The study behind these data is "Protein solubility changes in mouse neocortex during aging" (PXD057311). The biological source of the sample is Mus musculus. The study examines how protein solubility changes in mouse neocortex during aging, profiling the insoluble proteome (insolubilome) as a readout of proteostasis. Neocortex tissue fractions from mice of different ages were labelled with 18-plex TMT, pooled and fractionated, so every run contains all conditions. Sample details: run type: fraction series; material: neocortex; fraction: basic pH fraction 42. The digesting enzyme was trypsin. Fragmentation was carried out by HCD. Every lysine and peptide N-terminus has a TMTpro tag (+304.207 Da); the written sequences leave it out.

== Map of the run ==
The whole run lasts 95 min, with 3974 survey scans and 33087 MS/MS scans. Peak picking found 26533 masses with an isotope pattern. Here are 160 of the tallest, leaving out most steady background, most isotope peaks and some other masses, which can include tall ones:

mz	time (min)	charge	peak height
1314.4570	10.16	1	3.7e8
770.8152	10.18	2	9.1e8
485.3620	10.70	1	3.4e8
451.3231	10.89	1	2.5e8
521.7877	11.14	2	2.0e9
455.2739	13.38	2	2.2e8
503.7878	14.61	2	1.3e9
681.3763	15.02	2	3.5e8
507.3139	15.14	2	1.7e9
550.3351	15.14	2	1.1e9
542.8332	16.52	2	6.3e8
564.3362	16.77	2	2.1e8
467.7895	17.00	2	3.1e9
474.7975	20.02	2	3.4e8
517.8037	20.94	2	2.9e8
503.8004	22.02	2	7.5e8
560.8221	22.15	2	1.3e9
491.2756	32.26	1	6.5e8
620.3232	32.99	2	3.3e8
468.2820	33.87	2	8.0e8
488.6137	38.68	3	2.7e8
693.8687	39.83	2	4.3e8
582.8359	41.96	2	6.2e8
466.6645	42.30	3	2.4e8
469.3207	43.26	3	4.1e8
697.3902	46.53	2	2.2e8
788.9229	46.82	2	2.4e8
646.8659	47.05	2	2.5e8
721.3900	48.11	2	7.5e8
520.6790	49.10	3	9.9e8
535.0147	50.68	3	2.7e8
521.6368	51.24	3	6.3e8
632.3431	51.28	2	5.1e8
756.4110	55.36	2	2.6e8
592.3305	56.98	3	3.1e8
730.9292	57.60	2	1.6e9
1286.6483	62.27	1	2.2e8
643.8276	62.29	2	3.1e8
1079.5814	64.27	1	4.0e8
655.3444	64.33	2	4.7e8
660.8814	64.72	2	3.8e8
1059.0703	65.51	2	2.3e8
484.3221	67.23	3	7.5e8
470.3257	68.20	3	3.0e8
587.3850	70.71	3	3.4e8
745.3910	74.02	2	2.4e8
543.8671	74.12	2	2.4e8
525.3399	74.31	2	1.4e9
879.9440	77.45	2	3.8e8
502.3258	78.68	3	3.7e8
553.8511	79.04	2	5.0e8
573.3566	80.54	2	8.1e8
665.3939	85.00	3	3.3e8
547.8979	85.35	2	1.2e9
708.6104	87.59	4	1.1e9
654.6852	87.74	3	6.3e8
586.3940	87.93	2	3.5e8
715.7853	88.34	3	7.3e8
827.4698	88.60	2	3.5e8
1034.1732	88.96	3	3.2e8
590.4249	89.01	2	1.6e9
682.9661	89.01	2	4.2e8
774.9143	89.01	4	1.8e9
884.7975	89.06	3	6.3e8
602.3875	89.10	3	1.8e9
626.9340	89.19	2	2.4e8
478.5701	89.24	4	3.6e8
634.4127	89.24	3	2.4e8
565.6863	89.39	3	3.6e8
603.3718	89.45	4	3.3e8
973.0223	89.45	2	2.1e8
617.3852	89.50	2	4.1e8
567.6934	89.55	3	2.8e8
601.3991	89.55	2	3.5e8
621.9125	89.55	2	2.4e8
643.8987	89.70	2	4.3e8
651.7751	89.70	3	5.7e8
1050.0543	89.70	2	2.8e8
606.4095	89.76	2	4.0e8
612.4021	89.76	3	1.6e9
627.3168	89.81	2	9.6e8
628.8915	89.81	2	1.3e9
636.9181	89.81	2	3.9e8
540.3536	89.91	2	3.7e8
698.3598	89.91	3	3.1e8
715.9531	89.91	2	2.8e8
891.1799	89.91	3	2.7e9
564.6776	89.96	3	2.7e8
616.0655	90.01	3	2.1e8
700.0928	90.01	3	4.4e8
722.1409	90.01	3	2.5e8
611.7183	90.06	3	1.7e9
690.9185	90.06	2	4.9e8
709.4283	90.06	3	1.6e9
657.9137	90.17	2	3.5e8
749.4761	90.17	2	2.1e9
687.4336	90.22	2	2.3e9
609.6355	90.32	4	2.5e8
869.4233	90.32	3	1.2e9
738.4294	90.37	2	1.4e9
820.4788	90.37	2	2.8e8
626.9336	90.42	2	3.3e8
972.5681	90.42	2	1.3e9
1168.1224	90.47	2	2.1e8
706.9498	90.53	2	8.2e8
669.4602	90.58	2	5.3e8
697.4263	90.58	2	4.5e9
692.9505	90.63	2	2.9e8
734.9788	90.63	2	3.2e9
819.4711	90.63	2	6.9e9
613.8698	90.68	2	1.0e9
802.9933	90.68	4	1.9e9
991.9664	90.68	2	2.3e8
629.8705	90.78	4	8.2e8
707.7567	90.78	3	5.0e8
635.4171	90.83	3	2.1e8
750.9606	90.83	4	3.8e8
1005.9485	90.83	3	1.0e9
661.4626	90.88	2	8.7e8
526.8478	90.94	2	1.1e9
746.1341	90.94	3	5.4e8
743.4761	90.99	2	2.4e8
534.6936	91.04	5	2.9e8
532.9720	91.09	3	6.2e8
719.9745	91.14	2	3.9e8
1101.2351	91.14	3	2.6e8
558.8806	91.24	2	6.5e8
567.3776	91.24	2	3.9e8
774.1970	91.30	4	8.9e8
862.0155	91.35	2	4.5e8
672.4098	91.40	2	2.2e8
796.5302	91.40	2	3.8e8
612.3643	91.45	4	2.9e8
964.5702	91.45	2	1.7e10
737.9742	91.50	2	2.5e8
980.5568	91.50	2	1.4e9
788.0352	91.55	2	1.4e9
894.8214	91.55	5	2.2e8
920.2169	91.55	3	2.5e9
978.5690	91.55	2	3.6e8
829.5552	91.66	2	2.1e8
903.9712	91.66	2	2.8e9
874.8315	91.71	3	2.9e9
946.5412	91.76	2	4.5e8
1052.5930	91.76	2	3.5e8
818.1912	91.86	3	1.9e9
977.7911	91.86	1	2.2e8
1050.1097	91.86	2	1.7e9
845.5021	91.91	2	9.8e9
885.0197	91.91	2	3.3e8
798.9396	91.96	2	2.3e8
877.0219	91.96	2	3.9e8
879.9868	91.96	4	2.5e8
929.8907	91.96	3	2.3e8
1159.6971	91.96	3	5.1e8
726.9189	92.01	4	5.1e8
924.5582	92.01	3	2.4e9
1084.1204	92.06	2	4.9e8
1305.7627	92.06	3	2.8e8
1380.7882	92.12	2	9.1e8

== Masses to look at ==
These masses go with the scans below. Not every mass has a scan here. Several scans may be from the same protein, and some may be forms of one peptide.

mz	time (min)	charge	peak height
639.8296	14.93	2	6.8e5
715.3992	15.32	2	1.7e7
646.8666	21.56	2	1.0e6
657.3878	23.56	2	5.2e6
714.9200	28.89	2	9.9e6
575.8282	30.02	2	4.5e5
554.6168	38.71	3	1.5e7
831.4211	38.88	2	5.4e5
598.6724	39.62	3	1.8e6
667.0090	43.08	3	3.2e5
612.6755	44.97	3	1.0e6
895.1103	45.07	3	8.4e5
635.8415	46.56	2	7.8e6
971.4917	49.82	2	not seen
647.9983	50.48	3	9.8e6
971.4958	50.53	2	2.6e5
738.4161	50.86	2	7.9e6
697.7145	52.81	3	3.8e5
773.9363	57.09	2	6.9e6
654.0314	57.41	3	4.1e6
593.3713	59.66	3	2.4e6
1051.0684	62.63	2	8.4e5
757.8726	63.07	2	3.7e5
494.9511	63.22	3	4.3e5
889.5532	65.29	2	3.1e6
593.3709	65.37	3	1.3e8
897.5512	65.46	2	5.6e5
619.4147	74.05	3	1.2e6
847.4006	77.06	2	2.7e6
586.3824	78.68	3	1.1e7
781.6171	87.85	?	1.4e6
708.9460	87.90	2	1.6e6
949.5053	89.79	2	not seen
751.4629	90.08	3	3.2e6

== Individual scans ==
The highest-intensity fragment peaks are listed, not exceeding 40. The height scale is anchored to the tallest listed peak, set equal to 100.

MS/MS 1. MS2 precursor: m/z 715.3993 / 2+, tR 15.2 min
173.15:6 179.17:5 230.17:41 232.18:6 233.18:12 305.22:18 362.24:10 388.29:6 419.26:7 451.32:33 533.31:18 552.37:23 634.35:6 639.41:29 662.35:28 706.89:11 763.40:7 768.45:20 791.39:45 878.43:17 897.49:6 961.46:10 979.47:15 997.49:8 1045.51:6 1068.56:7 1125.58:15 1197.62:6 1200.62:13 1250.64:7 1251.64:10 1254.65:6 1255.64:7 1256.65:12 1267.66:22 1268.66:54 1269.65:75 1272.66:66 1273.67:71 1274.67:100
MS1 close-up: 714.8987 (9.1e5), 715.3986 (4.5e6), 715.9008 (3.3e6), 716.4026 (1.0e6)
Ions assigned: 451.32 = y1+ +K | 552.37 = y2+ +T | 639.41 = y3+ +S | 768.45 = y4+ +E | 897.49 = y5+ +E | 1068.56 = y7+ +GN | 362.24 = b1+ +G | 419.26 = b2+ +G | 533.31 = b3+ +N | 662.35 = b4+ +E | 791.39 = b5+ +E | 878.43 = b6+ +S | 979.47 = b7+ +T | 961.46 = b7-H2O+ | 634.35 = a4+ | 763.40 = a5+ | 706.89 = parent-NH3++ | 305.22 = intact tag
Assignment: GGNEESTK
Match confidence: firm, 99%
Protein: Superoxide dismutase [Cu-Zn] (Sod1, P08228)

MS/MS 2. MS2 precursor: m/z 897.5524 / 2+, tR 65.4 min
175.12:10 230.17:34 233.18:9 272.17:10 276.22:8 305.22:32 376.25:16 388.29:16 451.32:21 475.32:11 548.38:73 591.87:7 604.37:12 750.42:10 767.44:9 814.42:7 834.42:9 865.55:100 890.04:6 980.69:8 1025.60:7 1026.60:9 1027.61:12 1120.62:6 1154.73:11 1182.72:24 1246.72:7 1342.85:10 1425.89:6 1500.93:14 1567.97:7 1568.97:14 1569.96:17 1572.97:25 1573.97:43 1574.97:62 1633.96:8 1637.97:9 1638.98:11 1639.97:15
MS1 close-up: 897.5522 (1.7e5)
Ions assigned: 451.32 = y1+ +K | 548.38 = y2+ +P | 980.69 = y3+ +K | 1342.85 = y6+ +SFQ | 814.42 = b4+ | 1246.72 = b5+ +K | 750.42 = b4-CH4SO+ | 1182.72 = b5-CH4SO+ | 865.55 = parent-CH4SO++ | 305.22 = intact tag
Assignment: M[Oxidation]SFQKPK
Match confidence: firm, 99%
Protein: Oxidation resistance protein 1 (Oxr1, Q4KMM3)

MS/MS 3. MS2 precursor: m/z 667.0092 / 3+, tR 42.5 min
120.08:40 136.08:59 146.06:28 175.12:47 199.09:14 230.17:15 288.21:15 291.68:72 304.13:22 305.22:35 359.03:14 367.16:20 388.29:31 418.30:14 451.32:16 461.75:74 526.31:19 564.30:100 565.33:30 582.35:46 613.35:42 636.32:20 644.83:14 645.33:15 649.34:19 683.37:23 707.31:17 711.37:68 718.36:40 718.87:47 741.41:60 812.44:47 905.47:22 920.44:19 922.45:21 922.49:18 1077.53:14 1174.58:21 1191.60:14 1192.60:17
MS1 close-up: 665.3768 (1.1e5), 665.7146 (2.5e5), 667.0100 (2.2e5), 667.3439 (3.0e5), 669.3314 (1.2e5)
Ions assigned: 175.12 = y1+ +R | 582.35 = y5+ | 291.68 = y5++ | 922.49 = y9+ | 461.75 = y9++ | 1191.60 = y12+ +PGD | 644.83 = y13++ +P | 718.36 = y14++ +F | 564.30 = b3+ +SGD | 711.37 = b4+ +F | 905.47 = b6+ +PP | 1077.53 = b8+ +GD | 565.33 = y5-NH3+ | 1174.58 = y12-NH3+ | 636.32 = y13-NH3++ | 683.37 = a4+ | 367.16 = internal PPGD | 120.08 = Imm-F | 305.22 = intact tag | 645.33 = y13++ isotope | 718.87 = y14++ isotope | 1192.60 = y12+ isotope
Assignment: SGDFPPGDGGPEPPRGR
Match confidence: good, 90%
Protein: Adhesion G protein-coupled receptor L1 (Adgrl1, Q80TR1)

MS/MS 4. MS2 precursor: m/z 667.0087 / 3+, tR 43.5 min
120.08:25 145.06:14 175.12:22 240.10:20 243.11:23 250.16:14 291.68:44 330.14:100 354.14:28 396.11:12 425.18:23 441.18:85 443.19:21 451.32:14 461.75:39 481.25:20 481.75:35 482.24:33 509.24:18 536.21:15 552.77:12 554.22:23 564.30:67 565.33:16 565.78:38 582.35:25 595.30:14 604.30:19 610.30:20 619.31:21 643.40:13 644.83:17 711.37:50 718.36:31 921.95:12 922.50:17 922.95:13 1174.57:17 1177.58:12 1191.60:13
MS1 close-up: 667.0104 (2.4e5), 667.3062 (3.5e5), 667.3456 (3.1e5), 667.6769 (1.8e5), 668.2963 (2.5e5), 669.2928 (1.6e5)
The same precursor as scan 3. Recurring here: that scan's y1+, y5+, y5++, y9+, y9++, y12+, y13++ and y14++.
Ions assigned: 175.12 = y1+ +R | 582.35 = y5+ | 291.68 = y5++ | 922.50 = y9+ | 461.75 = y9++ | 1191.60 = y12+ +PGD | 644.83 = y13++ +P | 718.36 = y14++ +F | 564.30 = b3+ +SGD | 711.37 = b4+ +F | 565.33 = y5-NH3+ | 1174.57 = y12-NH3+ | 120.08 = Imm-F
Assignment: SGDFPPGDGGPEPPRGR
Match confidence: good, 90%
Protein: Adhesion G protein-coupled receptor L1 (Adgrl1, Q80TR1)

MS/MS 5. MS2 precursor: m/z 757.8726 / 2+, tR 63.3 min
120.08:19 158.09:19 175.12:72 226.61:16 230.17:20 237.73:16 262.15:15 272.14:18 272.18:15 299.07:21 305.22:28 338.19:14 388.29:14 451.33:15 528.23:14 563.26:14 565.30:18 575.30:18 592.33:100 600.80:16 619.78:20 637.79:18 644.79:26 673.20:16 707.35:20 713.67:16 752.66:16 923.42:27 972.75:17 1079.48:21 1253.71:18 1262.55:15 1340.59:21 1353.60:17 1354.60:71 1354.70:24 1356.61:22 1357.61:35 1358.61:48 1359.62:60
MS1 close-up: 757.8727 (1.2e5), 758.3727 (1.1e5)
Ions assigned: 175.12 = y1+ +R | 592.33 = y5+ | 707.35 = y6+ +D | 1079.48 = y9+ +ENE | 565.30 = b2+ +ME | 923.42 = b5+ +NED | 158.09 = y1-NH3+ | 272.14 = y2-NH3+ | 575.30 = y5-NH3+ | 120.08 = Imm-F | 305.22 = intact tag
Assignment: MENEDVFGNR
Match confidence: firm, 98%
Protein: Meiosis regulator and mRNA stability factor 1 (Marf1, Q8BJ34)

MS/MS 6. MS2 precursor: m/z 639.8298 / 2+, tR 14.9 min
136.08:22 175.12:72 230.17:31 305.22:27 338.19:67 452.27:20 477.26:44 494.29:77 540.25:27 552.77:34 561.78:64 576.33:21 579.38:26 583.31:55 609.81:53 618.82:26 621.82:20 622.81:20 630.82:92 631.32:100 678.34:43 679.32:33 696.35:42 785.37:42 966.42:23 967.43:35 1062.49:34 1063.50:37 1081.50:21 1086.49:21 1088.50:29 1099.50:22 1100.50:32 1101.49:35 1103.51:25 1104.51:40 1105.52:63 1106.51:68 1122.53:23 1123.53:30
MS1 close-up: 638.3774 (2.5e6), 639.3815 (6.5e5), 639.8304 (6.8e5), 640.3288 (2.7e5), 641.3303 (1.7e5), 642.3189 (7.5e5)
Ions assigned: 175.12 = y1+ +R | 338.19 = y2+ +Y | 494.29 = y3+ +R | 696.35 = y5+ +SD | 583.31 = b2+ +YD | 785.37 = b4+ +SD | 552.77 = b6++ +RY | 477.26 = y3-NH3+ | 678.34 = y5-H2O+ | 679.32 = y5-NH3+ | 630.82 = parent-H2O++ | 631.32 = parent-NH3++ | 136.08 = Imm-Y | 305.22 = intact tag
Assignment: YDSDRYR
Match confidence: firm, 98%
Protein: Eukaryotic translation initiation factor 4B (Eif4b, Q8BGD9)

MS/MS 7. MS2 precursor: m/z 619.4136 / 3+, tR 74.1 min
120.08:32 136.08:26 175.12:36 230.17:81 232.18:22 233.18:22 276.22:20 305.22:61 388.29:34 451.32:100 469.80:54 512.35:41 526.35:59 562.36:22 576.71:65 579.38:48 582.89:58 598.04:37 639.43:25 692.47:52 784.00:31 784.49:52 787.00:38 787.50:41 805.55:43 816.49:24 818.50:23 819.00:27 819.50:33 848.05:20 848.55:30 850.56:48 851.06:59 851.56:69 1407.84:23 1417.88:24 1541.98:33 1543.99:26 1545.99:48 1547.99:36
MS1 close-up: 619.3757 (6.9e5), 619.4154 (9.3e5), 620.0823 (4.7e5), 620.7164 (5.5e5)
Ions assigned: 451.32 = y1+ +K | 579.38 = y2+ +Q | 692.47 = y3+ +L | 805.55 = y4+ +L | 851.56 = b2+ +KN | 469.80 = b3++ +S | 526.35 = b4++ +I | 582.89 = b5++ +L | 639.43 = b6++ +L | 562.36 = y2-NH3+ | 305.22 = intact tag
Assignment: KNSILLQK
Match confidence: firm, 99%
Protein: Potassium/sodium hyperpolarization-activated cyclic nucleotide-gated channel 1 (Hcn1, O88704)

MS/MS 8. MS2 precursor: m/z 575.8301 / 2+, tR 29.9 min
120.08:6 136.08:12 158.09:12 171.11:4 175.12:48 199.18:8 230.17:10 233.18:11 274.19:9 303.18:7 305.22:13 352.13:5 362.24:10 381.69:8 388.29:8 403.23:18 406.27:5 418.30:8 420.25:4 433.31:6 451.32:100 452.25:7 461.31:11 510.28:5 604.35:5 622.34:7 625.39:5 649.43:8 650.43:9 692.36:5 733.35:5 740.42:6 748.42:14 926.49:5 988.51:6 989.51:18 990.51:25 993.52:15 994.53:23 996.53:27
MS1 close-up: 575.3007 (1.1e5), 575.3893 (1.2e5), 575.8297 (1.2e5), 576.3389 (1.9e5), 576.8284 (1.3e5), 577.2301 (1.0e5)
Ions assigned: 175.12 = y1+ +R | 403.23 = y3+ +VE | 733.35 = y6+ +SQD | 418.30 = b1+ +I | 748.42 = b4+ +SQD | 158.09 = y1-NH3+ | 305.22 = intact tag
Assignment: ISQDVER
Match confidence: good, 90%
Protein: Lysosomal cobalamin transporter ABCD4 (Abcd4, O89016)

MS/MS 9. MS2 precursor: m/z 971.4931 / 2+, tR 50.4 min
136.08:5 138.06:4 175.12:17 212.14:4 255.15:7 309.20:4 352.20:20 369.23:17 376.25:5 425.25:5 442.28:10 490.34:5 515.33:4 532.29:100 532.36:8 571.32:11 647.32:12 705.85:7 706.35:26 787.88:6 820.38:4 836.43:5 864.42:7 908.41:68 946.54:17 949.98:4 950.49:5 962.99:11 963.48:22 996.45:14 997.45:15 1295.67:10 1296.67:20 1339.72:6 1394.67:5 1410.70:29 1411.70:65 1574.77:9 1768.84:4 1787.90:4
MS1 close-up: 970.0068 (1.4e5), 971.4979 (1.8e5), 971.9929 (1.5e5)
Ions assigned: 175.12 = y1+ +R | 369.23 = y3+ +PP | 532.29 = y4+ +Y | 647.32 = y5+ +D | 996.45 = y8+ +SFD | 376.25 = b1+ +A | 532.36 = b2+ +R | 946.54 = b6+ | 1295.67 = b9+ +SFD | 1410.70 = b10+ +D | 705.85 = b10++ | 255.15 = y2-NH3+ | 352.20 = y3-NH3+ | 515.33 = b2-NH3+ | 136.08 = Imm-Y | 997.45 = y8+ isotope
Assignment: ARPTTDSFDDYPPR
Match confidence: firm, 99%
Protein: Eukaryotic translation initiation factor 4B (Eif4b, Q8BGD9)

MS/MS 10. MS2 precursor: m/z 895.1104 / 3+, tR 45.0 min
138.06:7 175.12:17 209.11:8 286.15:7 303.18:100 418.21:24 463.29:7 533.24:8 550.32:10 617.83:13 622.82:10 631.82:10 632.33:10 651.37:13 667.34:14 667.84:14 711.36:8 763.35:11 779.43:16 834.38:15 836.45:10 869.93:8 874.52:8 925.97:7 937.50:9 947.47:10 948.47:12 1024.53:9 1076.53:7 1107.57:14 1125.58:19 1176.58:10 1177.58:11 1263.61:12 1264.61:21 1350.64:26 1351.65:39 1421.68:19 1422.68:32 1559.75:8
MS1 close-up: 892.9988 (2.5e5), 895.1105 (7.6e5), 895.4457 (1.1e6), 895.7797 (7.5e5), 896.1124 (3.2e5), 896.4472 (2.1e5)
Ions assigned: 175.12 = y1+ +R | 303.18 = y2+ +Q | 418.21 = y3+ +D | 533.24 = y4+ +D | 763.35 = y6+ +MV | 834.38 = y7+ +A | 947.47 = y8+ +L | 1176.58 = y10+ +TQ | 1263.61 = y11+ +S | 1350.64 = y12+ +S | 1421.68 = y13+ +A | 463.29 = b2+ +GT | 550.32 = b3+ +S | 651.37 = b4+ +T | 779.43 = b5+ +Q | 836.45 = b6+ +G | 937.50 = b7+ +T | 1024.53 = b8+ +S | 1125.58 = b9+ +T | 631.82 = b10++ +H | 667.34 = b11++ +A | 286.15 = y2-NH3+ | 1107.57 = b9-H2O+ | 622.82 = b10-H2O++ | 209.11 = internal HA | 632.33 = b10++ isotope | 667.84 = b11++ isotope | 948.47 = y8+ isotope | 1177.58 = y10+ isotope | 1351.65 = y12+ isotope | 1422.68 = y13+ isotope
Assignment: GTSTQGTSTHASSTQLAMVDDQR
Match confidence: firm, 99%
Protein: Frizzled-3 (Fzd3, Q61086)

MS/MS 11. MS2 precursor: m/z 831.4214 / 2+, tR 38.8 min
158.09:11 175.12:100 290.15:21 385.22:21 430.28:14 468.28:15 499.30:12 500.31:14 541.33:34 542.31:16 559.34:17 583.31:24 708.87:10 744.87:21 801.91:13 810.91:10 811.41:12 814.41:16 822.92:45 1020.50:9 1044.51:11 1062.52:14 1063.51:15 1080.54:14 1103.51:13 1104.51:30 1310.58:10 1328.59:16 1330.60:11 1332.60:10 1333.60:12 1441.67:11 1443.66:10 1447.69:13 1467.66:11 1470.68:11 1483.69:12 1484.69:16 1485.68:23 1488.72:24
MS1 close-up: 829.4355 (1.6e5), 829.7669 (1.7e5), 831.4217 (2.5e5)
Ions assigned: 175.12 = y1+ +R | 290.15 = y2+ +D | 559.34 = y4+ +IR | 468.28 = b1+ +Y | 583.31 = b2+ +D | 1103.51 = b6+ | 158.09 = y1-NH3+ | 541.33 = y4-H2O+ | 542.31 = y4-NH3+ | 1470.68 = b9-NH3+ | 385.22 = internal DIR
Assignment: YDQNYDIRDR
Match confidence: firm, 99%
Protein: AP-3 complex subunit beta-2 (Ap3b2, Q9JME5) (or a close relative)

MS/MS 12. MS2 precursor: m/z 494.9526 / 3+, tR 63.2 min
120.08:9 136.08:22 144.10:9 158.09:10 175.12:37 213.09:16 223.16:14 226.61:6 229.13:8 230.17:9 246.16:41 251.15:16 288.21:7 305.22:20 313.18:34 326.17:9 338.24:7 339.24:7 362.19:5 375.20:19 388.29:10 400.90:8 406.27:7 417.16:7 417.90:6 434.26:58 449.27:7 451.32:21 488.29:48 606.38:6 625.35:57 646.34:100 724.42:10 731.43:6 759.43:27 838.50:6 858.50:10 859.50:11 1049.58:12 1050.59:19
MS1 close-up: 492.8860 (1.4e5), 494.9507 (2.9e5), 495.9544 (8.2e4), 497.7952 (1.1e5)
Ions assigned: 175.12 = y1+ +R | 246.16 = y2+ +A | 375.20 = y3+ +E | 488.29 = y4+ +L | 625.35 = y5+ +H | 313.18 = y5++ | 724.42 = y6+ +V | 1049.58 = y9+ +PDL | 434.26 = b1+ +E | 646.34 = b3+ +PD | 759.43 = b4+ +L | 858.50 = b5+ +V | 158.09 = y1-NH3+ | 229.13 = y2-NH3+ | 406.27 = a1+ | 731.43 = a4+ | 213.09 = internal PD | 223.16 = internal HL-CO | 251.15 = internal HL | 326.17 = internal PDL | 305.22 = intact tag
Assignment: EPDLVHLEAR
Match confidence: firm, 99%
Protein: VPS10 domain-containing receptor SorCS1 (Sorcs1, Q9JLC4)

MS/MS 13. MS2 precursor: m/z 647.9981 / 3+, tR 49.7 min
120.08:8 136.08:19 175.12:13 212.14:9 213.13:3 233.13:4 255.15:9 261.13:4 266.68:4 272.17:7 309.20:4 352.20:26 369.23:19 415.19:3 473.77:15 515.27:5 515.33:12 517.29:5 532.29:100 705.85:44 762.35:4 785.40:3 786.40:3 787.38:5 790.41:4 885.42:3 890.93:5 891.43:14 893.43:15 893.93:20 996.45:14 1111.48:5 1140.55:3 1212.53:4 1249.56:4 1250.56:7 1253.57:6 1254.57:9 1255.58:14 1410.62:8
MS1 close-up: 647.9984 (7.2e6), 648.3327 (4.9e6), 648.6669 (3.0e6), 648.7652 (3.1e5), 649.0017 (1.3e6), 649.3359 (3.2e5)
Same neutral mass as scan 9, in a different charge state. Shared peaks include that scan's b10++, y1+, y3+, y4+ and y8+.
Ions assigned: 175.12 = y1+ +R | 272.17 = y2+ +P | 369.23 = y3+ +P | 532.29 = y4+ +Y | 762.35 = y6+ +DD | 996.45 = y8+ +SF | 1111.48 = y9+ +D | 1212.53 = y10+ +T | 266.68 = b2++ +AR | 473.77 = b6++ | 517.29 = b7++ +S | 705.85 = b10++ +FDD | 787.38 = b11++ +Y | 255.15 = y2-NH3+ | 352.20 = y3-NH3+ | 515.27 = y4-NH3+ | 515.33 = b2-NH3+ | 233.13 = internal YP-CO | 261.13 = internal YP | 415.19 = internal PTTD | 120.08 = Imm-F | 136.08 = Imm-Y
Assignment: ARPTTDSFDDYPPR
Match confidence: firm, 99%
Protein: Eukaryotic translation initiation factor 4B (Eif4b, Q8BGD9)

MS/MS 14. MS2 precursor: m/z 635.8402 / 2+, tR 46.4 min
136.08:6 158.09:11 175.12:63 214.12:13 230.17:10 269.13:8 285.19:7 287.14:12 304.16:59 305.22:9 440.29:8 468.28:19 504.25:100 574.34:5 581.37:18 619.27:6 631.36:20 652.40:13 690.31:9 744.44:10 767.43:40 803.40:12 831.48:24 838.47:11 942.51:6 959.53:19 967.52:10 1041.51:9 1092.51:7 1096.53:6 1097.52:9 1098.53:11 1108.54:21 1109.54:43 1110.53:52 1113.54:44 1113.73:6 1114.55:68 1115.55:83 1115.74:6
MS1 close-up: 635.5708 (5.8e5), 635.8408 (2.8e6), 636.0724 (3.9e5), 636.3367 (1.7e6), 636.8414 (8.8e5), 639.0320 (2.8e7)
Ions assigned: 175.12 = y1+ +R | 304.16 = y2+ +E | 504.25 = y4+ +AE | 619.27 = y5+ +D | 690.31 = y6+ +A | 803.40 = y7+ +L | 468.28 = b1+ +Y | 581.37 = b2+ +L | 652.40 = b3+ +A | 767.43 = b4+ +D | 838.47 = b5+ +A | 967.52 = b6+ +E | 158.09 = y1-NH3+ | 287.14 = y2-NH3+ | 440.29 = a1+ | 136.08 = Imm-Y | 305.22 = intact tag
Assignment: YLADAEER
Match confidence: firm, 99%
Protein: OTU domain-containing protein 7B (Otud7b, B2RUR8)

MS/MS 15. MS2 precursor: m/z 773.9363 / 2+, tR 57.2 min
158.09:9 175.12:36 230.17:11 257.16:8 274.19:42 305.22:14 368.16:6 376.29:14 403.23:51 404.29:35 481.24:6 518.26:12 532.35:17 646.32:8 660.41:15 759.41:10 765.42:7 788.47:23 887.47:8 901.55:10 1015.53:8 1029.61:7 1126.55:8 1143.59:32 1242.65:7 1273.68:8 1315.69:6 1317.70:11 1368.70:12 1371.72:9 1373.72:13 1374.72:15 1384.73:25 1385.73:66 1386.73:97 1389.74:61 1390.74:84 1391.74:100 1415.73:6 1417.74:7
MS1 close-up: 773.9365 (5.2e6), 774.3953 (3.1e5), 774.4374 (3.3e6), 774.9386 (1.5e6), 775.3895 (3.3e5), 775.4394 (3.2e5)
Ions assigned: 175.12 = y1+ +R | 274.19 = y2+ +V | 403.23 = y3+ +E | 518.26 = y4+ +D | 646.32 = y5+ +Q | 759.41 = y6+ +L | 887.47 = y7+ +Q | 1015.53 = y8+ +Q | 1143.59 = y9+ +Q | 404.29 = b1+ +V | 532.35 = b2+ +Q | 660.41 = b3+ +Q | 788.47 = b4+ +Q | 901.55 = b5+ +L | 1029.61 = b6+ +Q | 1273.68 = b8+ +DE | 158.09 = y1-NH3+ | 257.16 = y2-NH3+ | 1126.55 = y9-NH3+ | 376.29 = a1+ | 765.42 = parent-NH3++ | 305.22 = intact tag
Assignment: VQQQLQDEVR
Match confidence: firm, 99%
Protein: Mitotic spindle assembly checkpoint protein MAD1 (Mad1l1, Q9WTX8)

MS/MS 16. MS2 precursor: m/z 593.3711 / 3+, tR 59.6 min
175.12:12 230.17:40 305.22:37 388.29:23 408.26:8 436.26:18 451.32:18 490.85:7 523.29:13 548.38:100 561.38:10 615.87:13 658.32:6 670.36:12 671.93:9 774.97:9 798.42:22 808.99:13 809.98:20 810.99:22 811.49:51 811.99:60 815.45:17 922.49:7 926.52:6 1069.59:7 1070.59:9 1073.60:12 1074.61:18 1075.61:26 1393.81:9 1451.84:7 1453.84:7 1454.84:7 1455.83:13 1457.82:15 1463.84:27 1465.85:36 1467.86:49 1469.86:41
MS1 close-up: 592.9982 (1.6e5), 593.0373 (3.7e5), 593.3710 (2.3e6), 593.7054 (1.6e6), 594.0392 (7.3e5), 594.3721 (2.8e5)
Compared with scan 2, this peptide measures about 16.00 Da lighter. Recurring here: that scan's y1+ and y2+. Moved by the same mass: that scan's b4+ to 798.42.
Ions assigned: 451.32 = y1+ +K | 548.38 = y2+ +P | 490.85 = y3++ +K | 671.93 = y6++ +SFQ | 436.26 = b1+ +M | 523.29 = b2+ +S | 670.36 = b3+ +F | 798.42 = b4+ +Q | 615.87 = b5++ +K | 408.26 = a1+ | 305.22 = intact tag
Assignment: MSFQKPK
Match confidence: firm, 99%
Protein: Oxidation resistance protein 1 (Oxr1, Q4KMM3)

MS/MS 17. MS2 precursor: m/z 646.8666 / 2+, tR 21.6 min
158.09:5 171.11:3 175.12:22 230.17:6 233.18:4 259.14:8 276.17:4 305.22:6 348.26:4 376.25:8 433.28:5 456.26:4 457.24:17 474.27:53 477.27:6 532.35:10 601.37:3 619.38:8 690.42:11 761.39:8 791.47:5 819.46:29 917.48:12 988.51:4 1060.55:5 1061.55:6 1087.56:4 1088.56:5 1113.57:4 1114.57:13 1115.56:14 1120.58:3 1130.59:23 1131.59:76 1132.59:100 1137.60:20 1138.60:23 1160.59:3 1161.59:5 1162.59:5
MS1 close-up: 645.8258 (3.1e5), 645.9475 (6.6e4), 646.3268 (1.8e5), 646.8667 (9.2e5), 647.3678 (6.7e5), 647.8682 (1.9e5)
Ions assigned: 175.12 = y1+ +R | 276.17 = y2+ +T | 474.27 = y4+ +PT | 761.39 = y7+ +SAE | 917.48 = y9+ +GV | 376.25 = b1+ +A | 433.28 = b2+ +G | 532.35 = b3+ +V | 619.38 = b4+ +S | 690.42 = b5+ +A | 819.46 = b6+ +E | 158.09 = y1-NH3+ | 259.14 = y2-NH3+ | 456.26 = y4-H2O+ | 457.24 = y4-NH3+ | 601.37 = b4-H2O+ | 348.26 = a1+ | 791.47 = a6+ | 305.22 = intact tag
Assignment: AGVSAEPTTR
Match confidence: firm, 99%
Protein: cGMP-dependent protein kinase 2 (Prkg2, Q61410)

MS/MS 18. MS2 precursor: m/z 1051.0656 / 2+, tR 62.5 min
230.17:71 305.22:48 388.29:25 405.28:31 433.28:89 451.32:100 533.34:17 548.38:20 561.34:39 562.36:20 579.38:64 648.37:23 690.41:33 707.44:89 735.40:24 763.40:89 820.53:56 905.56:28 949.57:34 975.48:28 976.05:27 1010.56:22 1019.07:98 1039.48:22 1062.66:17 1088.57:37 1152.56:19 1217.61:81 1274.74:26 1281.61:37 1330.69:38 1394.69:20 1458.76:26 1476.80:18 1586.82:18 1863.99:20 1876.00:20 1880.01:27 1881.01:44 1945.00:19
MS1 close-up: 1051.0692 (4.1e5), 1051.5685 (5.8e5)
Ions assigned: 451.32 = y1+ +K | 579.38 = y2+ +Q | 707.44 = y3+ +Q | 820.53 = y4+ +I | 949.57 = y5+ +E | 1062.66 = y6+ +L | 433.28 = b1+ +Q | 561.34 = b2+ +Q | 648.37 = b3+ +S | 763.40 = b4+ +D | 1039.48 = b6+ +M[Oxidation]E | 1152.56 = b7+ +L | 1281.61 = b8+ +E | 1394.69 = b9+ +I | 562.36 = y2-NH3+ | 690.41 = y3-NH3+ | 1274.74 = y8-CH4SO+ | 1476.80 = y10-CH4SO+ | 975.48 = b6-CH4SO+ | 1088.57 = b7-CH4SO+ | 1217.61 = b8-CH4SO+ | 1330.69 = b9-CH4SO+ | 1458.76 = b10-CH4SO+ | 1586.82 = b11-CH4SO+ | 405.28 = a1+ | 533.34 = a2+ | 735.40 = a4+ | 1019.07 = parent-CH4SO++ | 305.22 = intact tag
Assignment: QQSDM[Oxidation]ELEIQQK
Match confidence: firm, 99%
Protein: Isoleucine--tRNA ligase, mitochondrial (Iars2, Q8BIJ6)

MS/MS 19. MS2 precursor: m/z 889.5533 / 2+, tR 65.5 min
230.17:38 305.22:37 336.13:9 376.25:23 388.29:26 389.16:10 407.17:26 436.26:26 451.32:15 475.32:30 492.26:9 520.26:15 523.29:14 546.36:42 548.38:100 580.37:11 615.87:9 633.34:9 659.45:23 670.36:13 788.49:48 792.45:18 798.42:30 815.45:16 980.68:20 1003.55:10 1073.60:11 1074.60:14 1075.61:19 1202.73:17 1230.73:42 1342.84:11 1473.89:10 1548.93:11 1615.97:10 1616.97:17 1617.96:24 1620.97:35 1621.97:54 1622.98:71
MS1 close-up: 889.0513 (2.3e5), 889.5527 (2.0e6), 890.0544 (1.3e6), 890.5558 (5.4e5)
The same neutral mass as scan 16, in a different charge state, but 6 min later. Shared peaks include that scan's b1+, b2+, b3+, b4+, b5++, y1+ and y2+.
Ions assigned: 451.32 = y1+ +K | 548.38 = y2+ +P | 980.68 = y3+ +K | 1342.84 = y6+ +SFQ | 436.26 = b1+ +M | 523.29 = b2+ +S | 670.36 = b3+ +F | 798.42 = b4+ +Q | 1230.73 = b5+ +K | 615.87 = b5++ | 546.36 = y4-NH3++ | 1202.73 = a5+ | 305.22 = intact tag
Assignment: MSFQKPK
Match confidence: firm, 99%
Protein: Oxidation resistance protein 1 (Oxr1, Q4KMM3)

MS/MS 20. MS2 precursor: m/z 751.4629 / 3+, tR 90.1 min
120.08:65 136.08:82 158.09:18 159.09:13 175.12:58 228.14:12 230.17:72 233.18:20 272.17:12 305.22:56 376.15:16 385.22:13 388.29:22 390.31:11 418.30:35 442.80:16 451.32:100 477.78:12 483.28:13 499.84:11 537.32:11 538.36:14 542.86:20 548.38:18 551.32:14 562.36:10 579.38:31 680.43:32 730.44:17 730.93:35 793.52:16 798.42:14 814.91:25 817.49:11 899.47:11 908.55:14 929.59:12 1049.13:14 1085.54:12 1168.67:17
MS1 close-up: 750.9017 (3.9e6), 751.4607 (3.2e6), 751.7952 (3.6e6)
Ions assigned: 451.32 = y1+ +K | 579.38 = y2+ +Q | 680.43 = y3+ +T | 793.52 = y4+ +L | 908.55 = y5+ +D | 1168.67 = y7+ +PY | 442.80 = b2++ +KF | 542.86 = b4++ +LS | 730.44 = b7++ +PYD | 562.36 = y2-NH3+ | 376.15 = internal PYD | 120.08 = Imm-F | 136.08 = Imm-Y | 305.22 = intact tag
Assignment: KFLSPYDLTQK
Match confidence: firm, 99%
Protein: Large ribosomal subunit protein uL16m (Mrpl16, Q99N93)

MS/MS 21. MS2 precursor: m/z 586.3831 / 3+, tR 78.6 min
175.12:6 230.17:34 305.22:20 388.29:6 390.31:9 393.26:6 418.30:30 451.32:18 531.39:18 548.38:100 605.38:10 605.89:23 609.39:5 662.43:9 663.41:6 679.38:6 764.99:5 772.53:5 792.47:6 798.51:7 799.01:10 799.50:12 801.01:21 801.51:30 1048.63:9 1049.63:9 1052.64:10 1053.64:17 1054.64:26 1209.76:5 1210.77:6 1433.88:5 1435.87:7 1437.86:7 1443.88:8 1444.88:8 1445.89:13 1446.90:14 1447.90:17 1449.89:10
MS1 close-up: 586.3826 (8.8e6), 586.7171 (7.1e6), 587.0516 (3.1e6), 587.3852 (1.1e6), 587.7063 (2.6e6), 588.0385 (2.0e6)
Ions assigned: 451.32 = y1+ +K | 548.38 = y2+ +P | 663.41 = y3+ +D | 418.30 = b1+ +L | 531.39 = b2+ +L | 662.43 = b3+ +M | 1209.76 = b5+ +KD | 605.38 = b5++ | 390.31 = a1+ | 679.38 = internal MKD | 792.47 = internal LMKD | 305.22 = intact tag | 1210.77 = b5+ isotope
Assignment: LLMKDPK
Match confidence: firm, 99%
Protein: Ribosomal protein S6 kinase alpha-5 (Rps6ka5, Q8C050)

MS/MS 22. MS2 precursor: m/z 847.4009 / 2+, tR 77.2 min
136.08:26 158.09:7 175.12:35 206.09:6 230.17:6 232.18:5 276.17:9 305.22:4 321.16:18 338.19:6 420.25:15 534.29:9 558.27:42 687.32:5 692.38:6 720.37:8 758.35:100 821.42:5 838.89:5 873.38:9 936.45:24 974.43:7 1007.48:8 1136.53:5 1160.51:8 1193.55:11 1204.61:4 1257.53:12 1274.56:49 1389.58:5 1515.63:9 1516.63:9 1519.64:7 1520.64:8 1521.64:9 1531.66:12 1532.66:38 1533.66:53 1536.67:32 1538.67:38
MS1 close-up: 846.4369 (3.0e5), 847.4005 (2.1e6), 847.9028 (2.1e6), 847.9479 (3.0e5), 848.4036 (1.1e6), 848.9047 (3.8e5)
Ions assigned: 175.12 = y1+ +R | 338.19 = y2+ +Y | 558.27 = y4+ +GY | 687.32 = y5+ +E | 758.35 = y6+ +A | 873.38 = y7+ +D | 974.43 = y8+ +T | 1160.51 = y9+ +W | 1274.56 = y10+ +N | 420.25 = b1+ +D | 534.29 = b2+ +N | 720.37 = b3+ +W | 821.42 = b4+ +T | 936.45 = b5+ +D | 1007.48 = b6+ +A | 1136.53 = b7+ +E | 1193.55 = b8+ +G | 158.09 = y1-NH3+ | 321.16 = y2-NH3+ | 1257.53 = y10-NH3+ | 692.38 = a3+ | 838.89 = parent-NH3++ | 136.08 = Imm-Y | 305.22 = intact tag
Assignment: DNWTDAEGYYR
Match confidence: firm, 99%
Protein: Serine/threonine-protein kinase PRP4 homolog (Prp4k, Q61136)

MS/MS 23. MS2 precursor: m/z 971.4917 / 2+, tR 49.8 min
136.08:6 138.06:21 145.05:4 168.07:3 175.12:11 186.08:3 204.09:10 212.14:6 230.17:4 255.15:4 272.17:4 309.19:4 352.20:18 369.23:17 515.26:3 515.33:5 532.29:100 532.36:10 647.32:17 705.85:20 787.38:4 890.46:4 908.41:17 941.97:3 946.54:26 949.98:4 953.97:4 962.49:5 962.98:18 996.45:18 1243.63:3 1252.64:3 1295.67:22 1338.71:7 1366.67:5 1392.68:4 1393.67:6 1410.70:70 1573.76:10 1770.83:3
Same precursor as scan 9. Shared peaks include that scan's b9+, b10+, b10++, y1+, y3+, y4+, y5+ and y8+.
Ions assigned: 175.12 = y1+ +R | 272.17 = y2+ +P | 369.23 = y3+ +P | 532.29 = y4+ +Y | 647.32 = y5+ +D | 996.45 = y8+ +SFD | 532.36 = b2+ +AR | 946.54 = b6+ | 1295.67 = b9+ +SFD | 1410.70 = b10+ +D | 705.85 = b10++ | 1573.76 = b11+ +Y | 787.38 = b11++ | 255.15 = y2-NH3+ | 352.20 = y3-NH3+ | 515.26 = y4-NH3+ | 515.33 = b2-NH3+ | 1392.68 = b10-H2O+ | 1393.67 = b10-NH3+ | 962.49 = parent-H2O++ | 962.98 = parent-NH3++ | 136.08 = Imm-Y
Assignment: ARPTTDSFDDYPPR
Match confidence: firm, 99%
Protein: Eukaryotic translation initiation factor 4B (Eif4b, Q8BGD9)

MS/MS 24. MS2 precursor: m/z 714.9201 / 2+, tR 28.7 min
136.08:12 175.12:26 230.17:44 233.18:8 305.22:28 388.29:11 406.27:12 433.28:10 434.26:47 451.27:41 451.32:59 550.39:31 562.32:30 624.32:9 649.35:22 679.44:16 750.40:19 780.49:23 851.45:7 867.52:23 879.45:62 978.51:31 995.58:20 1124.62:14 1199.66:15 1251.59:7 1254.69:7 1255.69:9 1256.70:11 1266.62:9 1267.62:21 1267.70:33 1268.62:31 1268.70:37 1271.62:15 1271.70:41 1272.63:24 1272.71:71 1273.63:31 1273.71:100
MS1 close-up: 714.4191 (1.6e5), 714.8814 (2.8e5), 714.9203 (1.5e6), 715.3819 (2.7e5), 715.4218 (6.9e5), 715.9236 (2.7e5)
Ions assigned: 451.32 = y1+ +K | 550.39 = y2+ +V | 679.44 = y3+ +E | 780.49 = y4+ +T | 867.52 = y5+ +S | 995.58 = y6+ +Q | 434.26 = b1+ +E | 562.32 = b2+ +Q | 649.35 = b3+ +S | 750.40 = b4+ +T | 879.45 = b5+ +E | 978.51 = b6+ +V | 406.27 = a1+ | 851.45 = a5+ | 305.22 = intact tag
Assignment: EQSTEVK
Match confidence: firm, 99%
Protein: Oxidation resistance protein 1 (Oxr1, Q4KMM3)

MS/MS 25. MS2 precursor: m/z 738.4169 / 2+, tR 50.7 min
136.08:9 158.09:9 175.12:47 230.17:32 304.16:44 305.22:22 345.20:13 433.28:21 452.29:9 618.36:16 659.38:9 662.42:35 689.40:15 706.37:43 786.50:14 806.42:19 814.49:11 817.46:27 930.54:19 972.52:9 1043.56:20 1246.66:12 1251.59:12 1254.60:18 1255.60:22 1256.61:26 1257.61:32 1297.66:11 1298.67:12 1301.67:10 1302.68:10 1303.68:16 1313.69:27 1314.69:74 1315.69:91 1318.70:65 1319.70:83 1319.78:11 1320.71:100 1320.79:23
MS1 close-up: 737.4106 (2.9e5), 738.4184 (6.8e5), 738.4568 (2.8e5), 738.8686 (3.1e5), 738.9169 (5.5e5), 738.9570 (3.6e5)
Ions assigned: 175.12 = y1+ +R | 304.16 = y2+ +E | 659.38 = y5+ +LLE | 972.52 = y8+ +NAQ | 1043.56 = y9+ +A | 433.28 = b1+ +Q | 618.36 = b3+ +AN | 689.40 = b4+ +A | 817.46 = b5+ +Q | 930.54 = b6+ +L | 158.09 = y1-NH3+ | 305.22 = intact tag
Assignment: QANAQLLEER
Match confidence: firm, 99%
Protein: Mitotic spindle assembly checkpoint protein MAD1 (Mad1l1, Q9WTX8)

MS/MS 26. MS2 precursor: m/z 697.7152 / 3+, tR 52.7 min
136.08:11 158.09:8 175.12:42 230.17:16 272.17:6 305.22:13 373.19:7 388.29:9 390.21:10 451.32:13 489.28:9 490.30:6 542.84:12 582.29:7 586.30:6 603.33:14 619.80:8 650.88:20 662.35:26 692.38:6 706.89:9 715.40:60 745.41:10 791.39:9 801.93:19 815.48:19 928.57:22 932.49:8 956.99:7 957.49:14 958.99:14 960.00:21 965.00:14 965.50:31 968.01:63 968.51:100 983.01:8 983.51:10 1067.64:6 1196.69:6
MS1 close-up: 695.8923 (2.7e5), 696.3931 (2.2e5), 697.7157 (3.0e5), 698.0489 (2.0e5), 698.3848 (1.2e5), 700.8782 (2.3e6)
Ions assigned: 175.12 = y1+ +R | 390.21 = y4+ +GGT | 489.28 = y5+ +V | 603.33 = y6+ +N | 815.48 = y8+ +VI | 928.57 = y9+ +I | 542.84 = y10++ +R | 650.88 = y12++ +SE | 715.40 = y13++ +E | 490.30 = b2+ +GQ | 662.35 = b4+ +GD | 791.39 = b5+ +E | 582.29 = b8++ +SER | 801.93 = b12++ | 158.09 = y1-NH3+ | 373.19 = y4-NH3+ | 586.30 = y6-NH3+ | 1067.64 = y10-NH3+ | 1196.69 = y11-NH3+ | 305.22 = intact tag
Assignment: GQGDESERIVINVGGTR
Match confidence: firm, 99%
Protein: Voltage-gated potassium channel KCNC1 (Kcnc1, P15388)

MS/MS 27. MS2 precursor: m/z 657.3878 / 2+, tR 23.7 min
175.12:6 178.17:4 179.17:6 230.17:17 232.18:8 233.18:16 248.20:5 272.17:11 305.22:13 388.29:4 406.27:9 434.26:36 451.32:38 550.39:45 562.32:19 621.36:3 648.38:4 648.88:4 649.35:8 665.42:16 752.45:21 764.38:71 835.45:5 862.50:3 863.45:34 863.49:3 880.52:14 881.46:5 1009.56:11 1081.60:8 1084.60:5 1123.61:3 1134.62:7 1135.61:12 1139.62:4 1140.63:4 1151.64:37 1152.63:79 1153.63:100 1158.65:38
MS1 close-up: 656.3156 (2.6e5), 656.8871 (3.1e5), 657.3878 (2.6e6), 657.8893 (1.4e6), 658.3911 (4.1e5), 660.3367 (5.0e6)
Ions assigned: 451.32 = y1+ +K | 550.39 = y2+ +V | 665.42 = y3+ +D | 752.45 = y4+ +S | 562.32 = b3+ +AAD | 649.35 = b4+ +S | 764.38 = b5+ +D | 863.45 = b6+ +V | 621.36 = a4+ | 835.45 = a6+ | 648.38 = parent-H2O++ | 648.88 = parent-NH3++ | 305.22 = intact tag
Assignment: AADSDVK
Match confidence: tentative, 40%
Protein: Family with sequence similarity 181, member A (Fam181a, J3QNB7), if the peptide is right

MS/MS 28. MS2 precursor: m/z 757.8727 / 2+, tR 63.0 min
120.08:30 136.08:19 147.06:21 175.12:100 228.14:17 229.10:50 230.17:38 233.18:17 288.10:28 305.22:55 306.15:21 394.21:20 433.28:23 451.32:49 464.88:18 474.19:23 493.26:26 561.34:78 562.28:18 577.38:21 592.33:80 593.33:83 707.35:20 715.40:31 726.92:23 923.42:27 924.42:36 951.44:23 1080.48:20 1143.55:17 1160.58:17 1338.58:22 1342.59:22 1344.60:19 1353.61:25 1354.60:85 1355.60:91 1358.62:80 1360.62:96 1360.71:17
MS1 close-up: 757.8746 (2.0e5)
Same precursor as scan 5 and at about the same time. Recurring here: scan 5's b5+, y1+, y5+ and y6+.
Ions assigned: 175.12 = y1+ +R | 493.26 = y4+ +FGN | 592.33 = y5+ +V | 707.35 = y6+ +D | 923.42 = b5+ | 120.08 = Imm-F | 305.22 = intact tag
Assignment: MENEDVFGNR
Match confidence: good, 90%
Protein: Meiosis regulator and mRNA stability factor 1 (Marf1, Q8BJ34)

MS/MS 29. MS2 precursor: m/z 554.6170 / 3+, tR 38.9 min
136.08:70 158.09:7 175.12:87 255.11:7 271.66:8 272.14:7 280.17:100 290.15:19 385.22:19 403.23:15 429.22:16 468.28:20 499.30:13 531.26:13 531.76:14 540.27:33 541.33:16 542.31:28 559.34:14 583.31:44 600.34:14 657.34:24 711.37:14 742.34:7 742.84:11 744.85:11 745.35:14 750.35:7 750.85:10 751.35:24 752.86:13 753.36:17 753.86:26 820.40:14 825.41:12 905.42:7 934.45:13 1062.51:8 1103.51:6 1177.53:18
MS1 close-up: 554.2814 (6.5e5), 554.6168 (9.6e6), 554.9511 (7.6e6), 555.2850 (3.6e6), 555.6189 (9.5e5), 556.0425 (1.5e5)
Same neutral mass as scan 11, in a different charge state and at about the same time. Shared peaks include scan 11's b1+, b2+, b6+, y1+, y2+ and y4+.
Ions assigned: 175.12 = y1+ +R | 290.15 = y2+ +D | 559.34 = y4+ +IR | 280.17 = y4++ | 540.27 = y8++ | 468.28 = b1+ +Y | 583.31 = b2+ +D | 711.37 = b3+ +Q | 825.41 = b4+ +N | 1103.51 = b6+ +YD | 158.09 = y1-NH3+ | 272.14 = y2-H2O+ | 429.22 = y3-NH3+ | 541.33 = y4-H2O+ | 542.31 = y4-NH3+ | 271.66 = y4-NH3++ | 657.34 = y5-NH3+ | 820.40 = y6-NH3+ | 934.45 = y7-NH3+ | 1062.51 = y8-NH3+ | 531.26 = y8-H2O++ | 531.76 = y8-NH3++ | 1177.53 = y9-NH3+ | 385.22 = internal DIR | 136.08 = Imm-Y
Assignment: YDQNYDIRDR
Match confidence: firm, 99%
Protein: AP-3 complex subunit beta-2 (Ap3b2, Q9JME5) (or a close relative)

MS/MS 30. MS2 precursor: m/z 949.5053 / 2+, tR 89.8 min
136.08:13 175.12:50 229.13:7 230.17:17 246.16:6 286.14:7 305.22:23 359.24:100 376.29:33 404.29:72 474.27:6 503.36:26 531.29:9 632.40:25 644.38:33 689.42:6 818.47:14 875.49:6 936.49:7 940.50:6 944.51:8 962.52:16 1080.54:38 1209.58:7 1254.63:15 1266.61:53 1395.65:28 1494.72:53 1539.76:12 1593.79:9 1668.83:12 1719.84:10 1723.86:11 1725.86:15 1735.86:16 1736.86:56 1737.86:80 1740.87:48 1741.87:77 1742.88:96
Ions assigned: 175.12 = y1+ +R | 246.16 = y2+ +A | 359.24 = y3+ +L | 474.27 = y4+ +D | 531.29 = y5+ +G | 644.38 = y6+ +L | 936.49 = y8+ +YE | 1080.54 = y10+ +GS | 1209.58 = y11+ +E | 1266.61 = y12+ +G | 1395.65 = y13+ +E | 1494.72 = y14+ +V | 404.29 = b1+ +V | 503.36 = b2+ +V | 632.40 = b3+ +E | 689.42 = b4+ +G | 818.47 = b5+ +E | 875.49 = b6+ +G | 962.52 = b7+ +S | 1254.63 = b9+ +YE | 1539.76 = b12+ +LGD | 229.13 = y2-NH3+ | 944.51 = b7-H2O+ | 376.29 = a1+ | 940.50 = parent-H2O++ | 286.14 = internal VEG | 136.08 = Imm-Y | 305.22 = intact tag
Assignment: VVEGEGSYELGDLAR
Match confidence: firm, 99%
Protein: Phospholipid phosphatase-related protein type 3 (Plppr3, Q7TPB0)

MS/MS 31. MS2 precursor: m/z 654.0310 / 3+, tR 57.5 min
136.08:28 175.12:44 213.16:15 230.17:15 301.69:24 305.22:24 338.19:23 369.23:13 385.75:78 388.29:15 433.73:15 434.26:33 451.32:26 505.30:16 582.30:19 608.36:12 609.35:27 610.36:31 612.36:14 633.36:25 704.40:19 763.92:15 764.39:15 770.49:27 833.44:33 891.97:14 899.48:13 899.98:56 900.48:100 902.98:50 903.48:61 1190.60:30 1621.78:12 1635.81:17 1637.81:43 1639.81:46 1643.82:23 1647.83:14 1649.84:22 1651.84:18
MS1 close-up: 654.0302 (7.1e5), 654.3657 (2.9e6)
Ions assigned: 451.32 = y1+ +K | 770.49 = y3+ +YR | 385.75 = y3++ | 763.92 = y10++ | 434.26 = b1+ +E | 505.30 = b2+ +A | 633.36 = b3+ +Q | 704.40 = b4+ +A | 833.44 = b5+ +E | 1190.60 = b8+ +LED | 136.08 = Imm-Y | 305.22 = intact tag
Assignment: EAQAELEDYRK
Match confidence: firm, 99%
Protein: Ankycorbin (Rai14, Q9EP71)

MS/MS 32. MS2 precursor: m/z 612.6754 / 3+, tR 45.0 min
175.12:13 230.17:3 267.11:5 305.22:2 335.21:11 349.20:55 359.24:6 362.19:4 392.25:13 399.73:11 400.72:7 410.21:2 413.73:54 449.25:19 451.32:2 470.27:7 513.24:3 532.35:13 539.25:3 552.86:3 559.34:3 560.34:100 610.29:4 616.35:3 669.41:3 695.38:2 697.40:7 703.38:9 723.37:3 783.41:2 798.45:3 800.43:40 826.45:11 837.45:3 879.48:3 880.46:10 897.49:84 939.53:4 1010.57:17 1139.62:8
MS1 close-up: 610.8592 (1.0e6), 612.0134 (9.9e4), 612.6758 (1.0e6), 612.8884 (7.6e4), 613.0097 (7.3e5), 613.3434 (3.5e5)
Ions assigned: 175.12 = y1+ +R | 359.24 = y3+ +AL | 616.35 = y5+ +QE | 703.38 = y6+ +S | 800.43 = y7+ +P | 400.72 = y7++ | 897.49 = y8+ +P | 449.25 = y8++ | 1010.57 = y9+ +L | 1139.62 = y10+ +E | 392.25 = b1+ +S | 560.34 = b3+ +PA | 697.40 = b4+ +H | 349.20 = b4++ | 826.45 = b5+ +E | 413.73 = b5++ | 939.53 = b6+ +L | 470.27 = b6++ | 783.41 = y7-NH3+ | 879.48 = y8-H2O+ | 880.46 = y8-NH3+ | 532.35 = a3+ | 669.41 = a4+ | 798.45 = a5+ | 267.11 = internal HE | 410.21 = internal PPSQ | 513.24 = internal PSQEA | 539.25 = internal PPSQE | 610.29 = internal PPSQEA | 305.22 = intact tag
Assignment: SPAHELPPSQEALR
Match confidence: firm, 99%
Protein: SLIT-ROBO Rho GTPase-activating protein 2 (Srgap2, A0A087WNM1)

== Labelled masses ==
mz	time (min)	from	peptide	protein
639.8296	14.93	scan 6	YDSDRYR	Eif4b
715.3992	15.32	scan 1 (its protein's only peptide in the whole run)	GGNEESTK	Sod1 (rests on one peptide)
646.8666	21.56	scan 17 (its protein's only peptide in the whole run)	AGVSAEPTTR	Prkg2 (rests on one peptide)
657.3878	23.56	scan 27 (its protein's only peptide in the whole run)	AADSDVK (only a guess)	Fam181a, if the peptide is right (rests on one peptide)
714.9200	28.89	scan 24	EQSTEVK	Oxr1
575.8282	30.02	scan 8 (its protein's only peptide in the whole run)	ISQDVER	Abcd4 (rests on one peptide)
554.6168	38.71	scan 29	YDQNYDIRDR	Ap3b2 (or a close relative)
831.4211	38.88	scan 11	YDQNYDIRDR	Ap3b2 (or a close relative)
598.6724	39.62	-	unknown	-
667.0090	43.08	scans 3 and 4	SGDFPPGDGGPEPPRGR	Adgrl1
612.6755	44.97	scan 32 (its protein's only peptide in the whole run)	SPAHELPPSQEALR	Srgap2 (rests on one peptide)
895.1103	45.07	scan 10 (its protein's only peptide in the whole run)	GTSTQGTSTHASSTQLAMVDDQR	Fzd3 (rests on one peptide)
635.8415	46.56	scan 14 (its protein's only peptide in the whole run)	YLADAEER	Otud7b (rests on one peptide)
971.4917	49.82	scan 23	ARPTTDSFDDYPPR	Eif4b
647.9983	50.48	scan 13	ARPTTDSFDDYPPR	Eif4b
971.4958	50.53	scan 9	ARPTTDSFDDYPPR	Eif4b
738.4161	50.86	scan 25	QANAQLLEER	Mad1l1
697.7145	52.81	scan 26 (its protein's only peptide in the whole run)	GQGDESERIVINVGGTR	Kcnc1 (rests on one peptide)
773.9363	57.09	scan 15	VQQQLQDEVR	Mad1l1
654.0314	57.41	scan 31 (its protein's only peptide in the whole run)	EAQAELEDYRK	Rai14 (rests on one peptide)
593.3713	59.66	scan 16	MSFQKPK	Oxr1
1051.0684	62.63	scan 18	QQSDM[Oxidation]ELEIQQK	Iars2
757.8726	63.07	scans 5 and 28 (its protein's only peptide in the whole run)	MENEDVFGNR	Marf1 (rests on one peptide)
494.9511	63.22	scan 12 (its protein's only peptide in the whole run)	EPDLVHLEAR	Sorcs1 (rests on one peptide)
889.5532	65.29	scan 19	MSFQKPK	Oxr1
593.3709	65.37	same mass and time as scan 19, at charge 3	MSFQKPK	Oxr1
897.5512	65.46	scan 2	M[Oxidation]SFQKPK	Oxr1
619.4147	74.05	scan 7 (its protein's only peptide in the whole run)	KNSILLQK	Hcn1 (rests on one peptide)
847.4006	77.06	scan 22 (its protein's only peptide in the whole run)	DNWTDAEGYYR	Prp4k (rests on one peptide)
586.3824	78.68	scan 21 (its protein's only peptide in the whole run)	LLMKDPK	Rps6ka5 (rests on one peptide)
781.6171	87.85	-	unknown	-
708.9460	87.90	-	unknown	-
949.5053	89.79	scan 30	VVEGEGSYELGDLAR	Plppr3
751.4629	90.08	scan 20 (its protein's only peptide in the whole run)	KFLSPYDLTQK	Mrpl16 (rests on one peptide)

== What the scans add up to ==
- Scans 2, 16, 19 and 24: 2 peptides of Oxidation resistance protein 1 (Oxr1, Q4KMM3). These scans cover residues 89-95 and 432-438 of its 866 residues.
- Scans 6, 9, 13 and 23: 2 peptides of Eukaryotic translation initiation factor 4B (Eif4b, Q8BGD9). These scans cover residues 201-214 and 228-234 of its 611 residues.
- Scans 15 and 25: 2 peptides of Mitotic spindle assembly checkpoint protein MAD1 (Mad1l1, Q9WTX8). These scans cover residues 365-384 of its 717 residues.